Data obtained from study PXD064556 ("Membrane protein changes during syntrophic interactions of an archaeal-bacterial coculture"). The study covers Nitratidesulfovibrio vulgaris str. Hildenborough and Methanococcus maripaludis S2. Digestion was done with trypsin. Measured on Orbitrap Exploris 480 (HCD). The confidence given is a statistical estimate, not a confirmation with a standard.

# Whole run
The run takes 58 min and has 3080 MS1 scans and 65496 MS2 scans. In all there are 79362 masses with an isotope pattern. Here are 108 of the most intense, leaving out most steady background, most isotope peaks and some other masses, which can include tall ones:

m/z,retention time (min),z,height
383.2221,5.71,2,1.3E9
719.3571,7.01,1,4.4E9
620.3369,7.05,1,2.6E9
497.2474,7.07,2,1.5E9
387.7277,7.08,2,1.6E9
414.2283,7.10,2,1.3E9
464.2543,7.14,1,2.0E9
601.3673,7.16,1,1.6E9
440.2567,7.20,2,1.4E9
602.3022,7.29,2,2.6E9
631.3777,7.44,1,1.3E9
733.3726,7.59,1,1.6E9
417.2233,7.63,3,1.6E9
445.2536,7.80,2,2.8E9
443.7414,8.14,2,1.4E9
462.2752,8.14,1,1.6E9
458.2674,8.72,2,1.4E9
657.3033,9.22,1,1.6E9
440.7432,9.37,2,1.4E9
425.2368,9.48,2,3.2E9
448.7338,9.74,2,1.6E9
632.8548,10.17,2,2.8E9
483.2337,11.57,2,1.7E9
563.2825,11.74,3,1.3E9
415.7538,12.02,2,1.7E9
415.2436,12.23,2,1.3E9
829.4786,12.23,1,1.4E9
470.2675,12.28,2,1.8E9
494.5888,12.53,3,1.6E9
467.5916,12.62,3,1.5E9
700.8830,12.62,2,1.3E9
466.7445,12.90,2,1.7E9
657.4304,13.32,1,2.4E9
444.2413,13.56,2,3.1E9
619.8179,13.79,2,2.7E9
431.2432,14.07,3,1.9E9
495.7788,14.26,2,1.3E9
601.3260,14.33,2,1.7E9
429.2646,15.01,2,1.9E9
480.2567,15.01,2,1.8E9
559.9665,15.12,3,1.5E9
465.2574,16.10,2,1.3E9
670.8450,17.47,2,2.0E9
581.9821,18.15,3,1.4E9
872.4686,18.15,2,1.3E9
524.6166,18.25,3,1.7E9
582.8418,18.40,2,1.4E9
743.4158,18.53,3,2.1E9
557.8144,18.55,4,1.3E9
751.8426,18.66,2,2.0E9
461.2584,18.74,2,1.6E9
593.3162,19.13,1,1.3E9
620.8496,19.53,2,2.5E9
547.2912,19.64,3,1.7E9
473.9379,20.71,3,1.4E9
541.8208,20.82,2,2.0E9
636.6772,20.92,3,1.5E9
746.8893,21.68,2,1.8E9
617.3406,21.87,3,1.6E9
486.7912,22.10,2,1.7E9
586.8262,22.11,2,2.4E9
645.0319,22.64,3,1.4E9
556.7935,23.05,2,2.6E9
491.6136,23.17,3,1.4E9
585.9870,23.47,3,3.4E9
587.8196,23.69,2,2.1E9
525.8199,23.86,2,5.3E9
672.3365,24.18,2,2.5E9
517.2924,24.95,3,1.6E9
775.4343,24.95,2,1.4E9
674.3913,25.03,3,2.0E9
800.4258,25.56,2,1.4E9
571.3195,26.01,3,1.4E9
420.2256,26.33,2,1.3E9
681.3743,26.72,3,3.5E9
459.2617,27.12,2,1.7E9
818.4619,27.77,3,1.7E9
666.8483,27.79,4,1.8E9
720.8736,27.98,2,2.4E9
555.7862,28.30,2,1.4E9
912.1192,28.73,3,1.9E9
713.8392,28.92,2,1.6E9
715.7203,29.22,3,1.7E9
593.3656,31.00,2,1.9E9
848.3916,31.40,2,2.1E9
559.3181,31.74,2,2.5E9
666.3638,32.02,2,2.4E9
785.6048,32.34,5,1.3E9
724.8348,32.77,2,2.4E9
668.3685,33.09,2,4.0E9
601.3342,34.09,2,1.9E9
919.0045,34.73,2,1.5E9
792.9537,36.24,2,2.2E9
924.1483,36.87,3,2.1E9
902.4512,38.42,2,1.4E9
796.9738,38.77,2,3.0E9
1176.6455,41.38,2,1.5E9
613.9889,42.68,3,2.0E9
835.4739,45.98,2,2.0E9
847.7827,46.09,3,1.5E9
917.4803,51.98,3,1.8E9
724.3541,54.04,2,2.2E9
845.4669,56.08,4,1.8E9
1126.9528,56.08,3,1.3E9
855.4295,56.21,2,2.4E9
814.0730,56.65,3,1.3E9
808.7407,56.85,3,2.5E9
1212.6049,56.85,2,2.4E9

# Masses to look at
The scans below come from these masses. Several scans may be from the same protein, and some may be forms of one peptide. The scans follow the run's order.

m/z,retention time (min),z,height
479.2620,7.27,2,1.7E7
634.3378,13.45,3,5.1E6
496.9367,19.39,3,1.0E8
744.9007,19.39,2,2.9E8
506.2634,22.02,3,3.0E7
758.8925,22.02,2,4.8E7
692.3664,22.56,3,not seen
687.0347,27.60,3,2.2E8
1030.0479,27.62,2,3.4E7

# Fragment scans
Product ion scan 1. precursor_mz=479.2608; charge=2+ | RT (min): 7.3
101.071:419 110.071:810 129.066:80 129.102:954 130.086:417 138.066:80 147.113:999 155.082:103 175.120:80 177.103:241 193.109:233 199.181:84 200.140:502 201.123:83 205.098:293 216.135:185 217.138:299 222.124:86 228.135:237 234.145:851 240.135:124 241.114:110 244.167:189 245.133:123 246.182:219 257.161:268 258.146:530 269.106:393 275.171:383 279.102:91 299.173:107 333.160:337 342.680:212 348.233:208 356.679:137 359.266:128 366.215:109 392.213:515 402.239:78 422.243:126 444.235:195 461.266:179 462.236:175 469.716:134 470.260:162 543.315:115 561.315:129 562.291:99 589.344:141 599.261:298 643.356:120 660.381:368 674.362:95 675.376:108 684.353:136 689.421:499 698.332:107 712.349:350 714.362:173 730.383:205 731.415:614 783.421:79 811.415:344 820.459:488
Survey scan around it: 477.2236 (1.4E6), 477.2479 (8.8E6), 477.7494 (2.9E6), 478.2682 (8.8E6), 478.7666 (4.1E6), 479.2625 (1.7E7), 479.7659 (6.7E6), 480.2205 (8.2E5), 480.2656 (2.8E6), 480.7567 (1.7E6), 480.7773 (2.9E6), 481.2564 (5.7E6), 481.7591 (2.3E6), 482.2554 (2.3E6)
Labelled peaks:
  147.113 y1 +K
  246.182 y2 +V
  359.266 y3 +I
  689.421 y6 +KSD
  820.459 y7 +M
  269.106 b2 +HM
  599.261 b5 +KSD
  712.349 b6 +I
  356.679 b6(2+)
  811.415 b7 +V
  129.102 y1-18
  130.086 y1-17
  543.315 y5-18
  241.114 a2
  684.353 a6
  783.421 a7
  470.260 precursor-18(2+)
  110.071 H immonium
Putative peptide: HMKSDIVK (prob. 90%)

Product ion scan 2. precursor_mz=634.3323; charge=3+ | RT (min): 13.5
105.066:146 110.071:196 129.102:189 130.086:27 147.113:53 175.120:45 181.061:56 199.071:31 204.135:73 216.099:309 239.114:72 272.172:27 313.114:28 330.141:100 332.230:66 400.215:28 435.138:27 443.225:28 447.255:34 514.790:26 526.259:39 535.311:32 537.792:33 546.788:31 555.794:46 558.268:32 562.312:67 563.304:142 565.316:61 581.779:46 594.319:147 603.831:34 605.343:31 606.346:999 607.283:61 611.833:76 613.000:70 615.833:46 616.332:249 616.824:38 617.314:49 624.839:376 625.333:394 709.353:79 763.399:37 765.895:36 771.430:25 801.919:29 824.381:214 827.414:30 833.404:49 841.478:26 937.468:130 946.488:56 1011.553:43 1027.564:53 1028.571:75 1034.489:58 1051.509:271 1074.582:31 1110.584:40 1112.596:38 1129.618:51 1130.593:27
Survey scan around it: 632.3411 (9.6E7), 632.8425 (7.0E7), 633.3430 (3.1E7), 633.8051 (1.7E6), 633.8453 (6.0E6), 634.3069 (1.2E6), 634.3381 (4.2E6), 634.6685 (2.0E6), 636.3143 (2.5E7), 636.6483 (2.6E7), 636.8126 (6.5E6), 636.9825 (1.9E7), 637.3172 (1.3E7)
Labelled peaks:
  147.113 y1 +K
  833.404 y7
  946.488 y8 +L
  1074.582 y9 +K
  537.792 y9(2+)
  827.414 b7
  129.102 y1-18
  130.086 y1-17
  613.000 precursor-64(3+)
  110.071 H immonium
Putative peptide: HM[+15.9949]KSDIVKLDNTINEK (prob. 90%)
Further peaks fit a co-eluting peptide: SQNLDDFDKGK (2+, m/z 633.80): y2 204.135, b2 216.099, b3 330.141, y3 332.230, b4 443.225, y4 447.255, y6 709.353, y7 824.381, y8 937.468, y9 1051.509

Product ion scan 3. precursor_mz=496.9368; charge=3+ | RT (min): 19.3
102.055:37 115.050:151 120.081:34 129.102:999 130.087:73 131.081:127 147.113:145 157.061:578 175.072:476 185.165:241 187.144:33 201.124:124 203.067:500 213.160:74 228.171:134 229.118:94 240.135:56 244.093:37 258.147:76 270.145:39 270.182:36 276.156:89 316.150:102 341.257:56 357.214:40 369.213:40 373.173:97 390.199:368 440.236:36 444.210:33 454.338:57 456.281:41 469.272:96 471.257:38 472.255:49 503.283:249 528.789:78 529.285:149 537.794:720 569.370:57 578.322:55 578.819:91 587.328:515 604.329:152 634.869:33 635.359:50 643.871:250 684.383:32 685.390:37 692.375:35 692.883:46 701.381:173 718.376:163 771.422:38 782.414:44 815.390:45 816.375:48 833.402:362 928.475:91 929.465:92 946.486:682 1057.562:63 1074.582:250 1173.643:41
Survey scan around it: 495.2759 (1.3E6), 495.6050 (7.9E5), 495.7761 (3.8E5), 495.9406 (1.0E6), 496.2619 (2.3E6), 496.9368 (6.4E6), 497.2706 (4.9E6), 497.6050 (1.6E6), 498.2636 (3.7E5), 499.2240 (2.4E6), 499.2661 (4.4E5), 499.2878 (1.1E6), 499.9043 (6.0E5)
Compared with scan 2, this peptide measures about 412.19 Da lighter. The peaks in common include scan 2's y1, y7, y8, y9 and y9(2+).
Labelled peaks:
  147.113 y1 +K
  276.156 y2 +E
  390.199 y3 +N
  503.283 y4 +I
  604.329 y5 +T
  718.376 y6 +N
  833.402 y7 +D
  946.486 y8 +L
  1074.582 y9 +K
  537.794 y9(2+)
  1173.643 y10 +V
  587.328 y10(2+)
  643.871 y11(2+) +I
  701.381 y12(2+) +D
  203.067 b2 +SD
  316.150 b3 +I
  771.422 b7
  129.102 y1-18
  130.087 y1-17
  258.147 y2-18
  373.173 y3-17
  815.390 y7-18
  816.375 y7-17
  928.475 y8-18
  929.465 y8-17
  1057.562 y9-17
  528.789 y9-18(2+)
  529.285 y9-17(2+)
  578.322 y10-18(2+)
  578.819 y10-17(2+)
  634.869 y11-18(2+)
  635.359 y11-17(2+)
  692.375 y12-18(2+)
  175.072 a2
  185.165 internal IV-28
  201.124 internal DI-28
  213.160 internal IV
  228.171 internal VK
  229.118 internal DI
  244.093 internal NE
  341.257 internal IVK
  357.214 internal KLD
  444.210 internal LDNT
  454.338 internal IVKL
  456.281 internal DIVK
  471.257 internal KLDN
  102.055 E immonium
  692.883 y12-18(2+) isotope
Putative peptide: SDIVKLDNTINEK (prob. 99%)

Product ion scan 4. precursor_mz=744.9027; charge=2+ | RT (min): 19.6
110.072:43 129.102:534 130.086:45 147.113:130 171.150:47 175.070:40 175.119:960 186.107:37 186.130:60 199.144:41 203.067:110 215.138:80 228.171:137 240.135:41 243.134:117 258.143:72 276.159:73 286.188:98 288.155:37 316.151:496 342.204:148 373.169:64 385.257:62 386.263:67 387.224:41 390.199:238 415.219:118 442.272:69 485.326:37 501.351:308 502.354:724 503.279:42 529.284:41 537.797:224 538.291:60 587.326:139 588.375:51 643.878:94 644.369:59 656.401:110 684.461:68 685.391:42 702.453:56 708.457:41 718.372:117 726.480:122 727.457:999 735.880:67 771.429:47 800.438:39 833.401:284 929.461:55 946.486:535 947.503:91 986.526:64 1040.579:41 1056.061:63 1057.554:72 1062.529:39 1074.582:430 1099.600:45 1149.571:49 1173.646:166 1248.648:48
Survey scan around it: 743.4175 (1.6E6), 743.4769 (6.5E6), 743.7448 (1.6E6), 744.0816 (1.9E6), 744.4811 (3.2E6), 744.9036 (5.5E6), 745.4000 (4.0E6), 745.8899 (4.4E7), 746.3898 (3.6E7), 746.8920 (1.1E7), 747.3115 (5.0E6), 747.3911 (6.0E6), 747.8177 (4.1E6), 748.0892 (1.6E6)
Same neutral mass as scan 3, in a different charge state and at about the same time. Shared peaks include that scan's y6, y7, y8, y9, y9(2+), y10, y10(2+) and y11(2+).
Labelled peaks:
  147.113 y1 +K
  276.159 y2 +E
  390.199 y3 +N
  503.279 y4 +I
  718.372 y6 +NT
  833.401 y7 +D
  946.486 y8 +L
  1074.582 y9 +K
  537.797 y9(2+)
  1173.646 y10 +V
  587.326 y10(2+)
  643.878 y11(2+) +I
  203.067 b2 +SD
  316.151 b3 +I
  415.219 b4 +V
  656.401 b6 +KL
  771.429 b7 +D
  986.526 b9 +NT
  1099.600 b10 +I
  129.102 y1-18
  130.086 y1-17
  258.143 y2-18
  373.169 y3-17
  929.461 y8-17
  1057.554 y9-17
  529.284 y9-17(2+)
  175.070 a2
  288.155 a3
  387.224 a4
  215.138 internal TI
  228.171 internal VK
Putative peptide: SDIVKLDNTINEK (prob. 99%)

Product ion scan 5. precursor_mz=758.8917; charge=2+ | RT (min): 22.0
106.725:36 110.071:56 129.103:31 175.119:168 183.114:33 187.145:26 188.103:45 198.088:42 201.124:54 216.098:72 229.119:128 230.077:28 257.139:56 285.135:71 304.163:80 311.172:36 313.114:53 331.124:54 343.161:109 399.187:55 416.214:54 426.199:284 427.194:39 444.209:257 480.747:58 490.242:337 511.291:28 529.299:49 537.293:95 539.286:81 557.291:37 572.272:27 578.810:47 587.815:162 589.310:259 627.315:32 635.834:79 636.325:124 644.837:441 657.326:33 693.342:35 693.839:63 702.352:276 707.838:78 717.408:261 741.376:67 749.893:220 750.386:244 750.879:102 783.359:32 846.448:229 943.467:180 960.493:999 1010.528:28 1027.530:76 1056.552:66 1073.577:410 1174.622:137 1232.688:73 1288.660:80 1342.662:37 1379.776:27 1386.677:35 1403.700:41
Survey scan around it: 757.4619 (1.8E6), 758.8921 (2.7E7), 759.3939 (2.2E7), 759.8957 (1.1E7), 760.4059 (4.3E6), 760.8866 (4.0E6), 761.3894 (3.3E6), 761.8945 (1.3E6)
Labelled peaks:
  175.119 y1 +R
  304.163 y2 +E
  490.242 y3 +W
  589.310 y4 +V
  717.408 y5 +K
  846.448 y6 +E
  960.493 y7 +N
  480.747 y7(2+)
  1073.577 y8 +I
  537.293 y8(2+)
  1174.622 y9 +T
  587.815 y9(2+)
  1288.660 y10 +N
  644.837 y10(2+)
  1403.700 y11 +D
  702.352 y11(2+)
  229.119 b2 +LD
  343.161 b3 +N
  444.209 b4 +T
  557.291 b5 +I
  1342.662 b11
  943.467 y7-17
  1056.552 y8-17
  578.810 y9-18(2+)
  635.834 y10-18(2+)
  636.325 y10-17(2+)
  1386.677 y11-17
  693.342 y11-18(2+)
  693.839 y11-17(2+)
  426.199 b4-18
  539.286 b5-18
  783.359 b7-17
  1010.528 b9-17
  201.124 a2
  416.214 a4
  529.299 a5
  749.893 precursor-18(2+)
  750.386 precursor-17(2+)
  188.103 internal NT-28
  198.088 internal NT-18
  216.098 internal NT
  230.077 internal DN
  313.114 internal DNT-18
  331.124 internal DNT
Putative peptide: LDNTINEKVWER (prob. 99%)

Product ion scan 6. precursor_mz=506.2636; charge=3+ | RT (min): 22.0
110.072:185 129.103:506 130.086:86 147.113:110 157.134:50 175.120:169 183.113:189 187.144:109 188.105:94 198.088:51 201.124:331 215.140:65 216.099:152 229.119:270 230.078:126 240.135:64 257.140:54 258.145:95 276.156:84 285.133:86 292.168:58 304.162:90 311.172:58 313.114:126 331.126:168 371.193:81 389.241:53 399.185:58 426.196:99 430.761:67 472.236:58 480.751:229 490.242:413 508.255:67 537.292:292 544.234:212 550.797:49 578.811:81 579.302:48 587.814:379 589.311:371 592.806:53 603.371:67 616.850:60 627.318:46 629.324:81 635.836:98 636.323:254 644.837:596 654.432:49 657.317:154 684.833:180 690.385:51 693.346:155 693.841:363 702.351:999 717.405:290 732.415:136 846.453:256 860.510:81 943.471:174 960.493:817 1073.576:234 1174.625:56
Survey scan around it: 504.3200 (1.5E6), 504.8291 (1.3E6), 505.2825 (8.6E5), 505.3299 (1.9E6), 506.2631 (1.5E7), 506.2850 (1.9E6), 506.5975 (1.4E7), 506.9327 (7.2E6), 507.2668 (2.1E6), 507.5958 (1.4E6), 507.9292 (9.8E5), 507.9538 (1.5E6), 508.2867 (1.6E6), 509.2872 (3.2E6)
Same neutral mass as scan 5, in a different charge state and at about the same time. The peaks in common include scan 5's y7, y7(2+), y8, y8(2+), y9, y9(2+), y10(2+) and y11(2+).
Labelled peaks:
  175.120 y1 +R
  304.162 y2 +E
  490.242 y3 +W
  589.311 y4 +V
  717.405 y5 +K
  846.453 y6 +E
  960.493 y7 +N
  480.751 y7(2+)
  1073.576 y8 +I
  537.292 y8(2+)
  1174.625 y9 +T
  587.814 y9(2+)
  644.837 y10(2+) +N
  702.351 y11(2+) +D
  229.119 b2 +LD
  472.236 y3-18
  943.471 y7-17
  578.811 y9-18(2+)
  579.302 y9-17(2+)
  635.836 y10-18(2+)
  636.323 y10-17(2+)
  693.346 y11-18(2+)
  693.841 y11-17(2+)
  426.196 b4-18
  201.124 a2
  187.144 internal TI-28
  188.105 internal NT-28
  198.088 internal NT-18
  215.140 internal TI
  216.099 internal NT
  230.078 internal DN
  240.135 internal EK-18
  258.145 internal EK
  313.114 internal DNT-18
  331.126 internal DNT
Putative peptide: LDNTINEKVWER (prob. 99%)
Further peaks fit a co-eluting peptide: HFGMAIKETIIEK (3+, m/z 506.28): y1 147.113, y2 276.156, b2 285.133, y3 389.241, b5 544.234, y5 603.371, b6 657.317, y6 732.415, y7 860.510

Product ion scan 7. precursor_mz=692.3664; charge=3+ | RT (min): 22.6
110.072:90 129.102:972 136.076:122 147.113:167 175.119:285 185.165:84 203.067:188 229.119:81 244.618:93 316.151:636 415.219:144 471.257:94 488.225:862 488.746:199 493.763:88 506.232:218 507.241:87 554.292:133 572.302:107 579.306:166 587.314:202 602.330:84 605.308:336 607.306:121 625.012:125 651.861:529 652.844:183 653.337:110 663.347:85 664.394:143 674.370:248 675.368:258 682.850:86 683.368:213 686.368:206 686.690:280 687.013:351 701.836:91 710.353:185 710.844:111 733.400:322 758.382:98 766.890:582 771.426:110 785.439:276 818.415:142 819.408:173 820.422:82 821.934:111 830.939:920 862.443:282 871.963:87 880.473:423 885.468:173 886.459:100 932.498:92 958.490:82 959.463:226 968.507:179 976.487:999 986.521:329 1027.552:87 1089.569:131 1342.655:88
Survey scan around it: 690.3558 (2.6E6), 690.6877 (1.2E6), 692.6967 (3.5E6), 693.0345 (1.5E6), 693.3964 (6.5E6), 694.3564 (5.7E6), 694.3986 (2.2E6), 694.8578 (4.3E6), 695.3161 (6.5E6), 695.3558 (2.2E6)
Relative to scan 4, this peptide measures about 586.29 Da heavier. The peaks in common include that scan's b2, b3, b4, b7 and b9. Shifted by that mass, divided by the ion's charge: that scan's y1 to 733.400 (y5 here), y2 to 862.443 (y6 here), y3 to 976.487 (y7 here), y4 to 1089.569 (y8 here), y9(2+) to 830.939 (y13(2+) here).
Labelled peaks:
  175.119 y1 +R
  506.232 y3 +W[+15.9949]E
  605.308 y4 +V
  733.400 y5 +K
  862.443 y6 +E
  976.487 y7 +N
  488.746 y7(2+)
  1089.569 y8 +I
  710.353 y11(2+) +DNT
  766.890 y12(2+) +L
  830.939 y13(2+) +K
  880.473 y14(2+) +V
  587.314 y14(3+)
  625.012 y15(3+) +I
  203.067 b2 +SD
  316.151 b3 +I
  415.219 b4 +V
  771.426 b7 +KLD
  885.468 b8 +N
  986.521 b9 +T
  493.763 b9(2+)
  886.459 b15(2+)
  488.225 y3-18
  244.618 y3-18(2+)
  959.463 y7-17
  701.836 y11-17(2+)
  758.382 y12-17(2+)
  821.934 y13-18(2+)
  871.963 y14-17(2+)
  968.507 b9-18
  686.368 precursor-18(3+)
  686.690 precursor-17(3+)
  229.119 internal DI
  471.257 internal KLDN
Putative peptide: SDIVKLDNTINEKVW[+15.9949]ER (prob. 90%)

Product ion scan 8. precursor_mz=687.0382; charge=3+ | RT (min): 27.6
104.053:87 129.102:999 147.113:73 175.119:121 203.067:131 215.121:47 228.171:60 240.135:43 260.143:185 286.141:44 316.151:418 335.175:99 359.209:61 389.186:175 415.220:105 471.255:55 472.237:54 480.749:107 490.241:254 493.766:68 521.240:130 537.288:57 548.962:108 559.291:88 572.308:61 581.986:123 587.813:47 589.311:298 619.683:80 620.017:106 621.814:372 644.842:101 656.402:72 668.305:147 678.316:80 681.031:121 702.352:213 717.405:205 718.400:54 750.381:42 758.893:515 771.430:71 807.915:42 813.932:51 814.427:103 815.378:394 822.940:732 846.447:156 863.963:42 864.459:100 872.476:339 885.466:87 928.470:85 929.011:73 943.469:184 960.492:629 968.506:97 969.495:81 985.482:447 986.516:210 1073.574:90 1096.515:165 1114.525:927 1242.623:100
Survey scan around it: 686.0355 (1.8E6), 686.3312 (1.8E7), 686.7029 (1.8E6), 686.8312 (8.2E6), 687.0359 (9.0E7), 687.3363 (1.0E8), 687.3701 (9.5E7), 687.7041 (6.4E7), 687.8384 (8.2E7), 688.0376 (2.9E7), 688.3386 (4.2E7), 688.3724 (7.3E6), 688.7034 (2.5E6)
Against scan 7, the neutral mass is about 15.98 Da lighter. Shared peaks include that scan's b2, b3, b4, b7, b8, b9, b9(2+) and y1. Moved by the same mass: scan 7's y3 to 490.241, y4 to 589.311, y5 to 717.405, y6 to 846.447, y7 to 960.492.
Labelled peaks:
  175.119 y1 +R
  490.241 y3 +WE
  589.311 y4 +V
  717.405 y5 +K
  359.209 y5(2+)
  846.447 y6 +E
  960.492 y7 +N
  480.749 y7(2+)
  1073.574 y8 +I
  537.288 y8(2+)
  587.813 y9(2+) +T
  644.842 y10(2+) +N
  702.352 y11(2+) +D
  758.893 y12(2+) +L
  822.940 y13(2+) +K
  872.476 y14(2+) +V
  581.986 y14(3+)
  929.011 y15(2+) +I
  619.683 y15(3+)
  203.067 b2 +SD
  316.151 b3 +I
  415.220 b4 +V
  656.402 b6 +KL
  771.430 b7 +D
  885.466 b8 +N
  986.516 b9 +T
  493.766 b9(2+)
  472.237 y3-18
  943.469 y7-17
  750.381 y12-17(2+)
  813.932 y13-18(2+)
  814.427 y13-17(2+)
  863.963 y14-17(2+)
  968.506 b9-18
  969.495 b9-17
  681.031 precursor-18(3+)
  228.171 internal VK
  471.255 internal KLDN
  620.017 y15(3+) isotope
Putative peptide: SDIVKLDNTINEKVWER (prob. 99%)
Further peaks fit a co-eluting peptide: MKEGIFFGEGMK (2+, m/z 687.34): y1 147.113, b2 260.143, y3 335.175, b3 389.186, y5 521.240, b5 559.291, y6 668.305, y7 815.378, y9 985.482, b10 1096.515, y10 1114.525, y11 1242.623

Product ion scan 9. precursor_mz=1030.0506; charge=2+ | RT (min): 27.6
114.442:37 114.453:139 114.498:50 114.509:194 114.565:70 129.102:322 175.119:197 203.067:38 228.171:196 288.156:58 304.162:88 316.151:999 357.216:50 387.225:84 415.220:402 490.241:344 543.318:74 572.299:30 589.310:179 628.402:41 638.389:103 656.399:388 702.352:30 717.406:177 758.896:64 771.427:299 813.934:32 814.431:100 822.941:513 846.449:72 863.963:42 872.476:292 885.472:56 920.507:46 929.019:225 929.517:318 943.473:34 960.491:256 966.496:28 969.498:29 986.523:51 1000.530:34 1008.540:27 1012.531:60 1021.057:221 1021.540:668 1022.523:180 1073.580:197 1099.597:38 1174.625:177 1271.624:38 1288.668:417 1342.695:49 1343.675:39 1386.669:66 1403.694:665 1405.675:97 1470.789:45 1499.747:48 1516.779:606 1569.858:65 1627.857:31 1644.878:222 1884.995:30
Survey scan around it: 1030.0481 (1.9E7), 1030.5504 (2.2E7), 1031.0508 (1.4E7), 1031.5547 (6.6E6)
The same neutral mass as scan 8, in a different charge state and at about the same time. The peaks in common include scan 8's y6, y7, y8, y11(2+), y12(2+), y13(2+), y14(2+) and y15(2+).
Labelled peaks:
  175.119 y1 +R
  304.162 y2 +E
  490.241 y3 +W
  589.310 y4 +V
  717.406 y5 +K
  846.449 y6 +E
  960.491 y7 +N
  1073.580 y8 +I
  1174.625 y9 +T
  1288.668 y10 +N
  1403.694 y11 +D
  702.352 y11(2+)
  1516.779 y12 +L
  758.896 y12(2+)
  1644.878 y13 +K
  822.941 y13(2+)
  872.476 y14(2+) +V
  929.019 y15(2+) +I
  203.067 b2 +SD
  316.151 b3 +I
  415.220 b4 +V
  543.318 b5 +K
  656.399 b6 +L
  771.427 b7 +D
  885.472 b8 +N
  986.523 b9 +T
  1099.597 b10 +I
  1342.695 b12 +NE
  1470.789 b13 +K
  1569.858 b14 +V
  943.473 y7-17
  1386.669 y11-17
  1499.747 y12-17
  1627.857 y13-17
  813.934 y13-18(2+)
  814.431 y13-17(2+)
  863.963 y14-17(2+)
  920.507 y15-17(2+)
  638.389 b6-18
  969.498 b9-17
  288.156 a3
  387.225 a4
  628.402 a6
  1021.540 precursor-17(2+)
  228.171 internal VK
  357.216 internal KLD
  929.517 y15(2+) isotope
Putative peptide: SDIVKLDNTINEKVWER (prob. 99%)

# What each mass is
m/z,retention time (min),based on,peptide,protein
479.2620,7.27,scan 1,HMKSDIVK,rpl31e
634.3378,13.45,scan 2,HM[+15.9949]KSDIVKLDNTINEK,rpl31e
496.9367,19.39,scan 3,SDIVKLDNTINEK,rpl31e
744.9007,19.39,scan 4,SDIVKLDNTINEK,rpl31e
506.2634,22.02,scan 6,LDNTINEKVWER,rpl31e
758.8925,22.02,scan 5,LDNTINEKVWER,rpl31e
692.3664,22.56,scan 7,SDIVKLDNTINEKVW[+15.9949]ER,rpl31e
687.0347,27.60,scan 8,SDIVKLDNTINEKVWER,rpl31e
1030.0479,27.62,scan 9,SDIVKLDNTINEKVWER,rpl31e

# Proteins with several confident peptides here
- Scans 1, 2, 3, 4, 5, 6, 7, 8 and 9: 5 peptides of Large ribosomal subunit protein eL31 (rpl31e, Q6M155). These scans cover residues 38-57 of its 83 residues.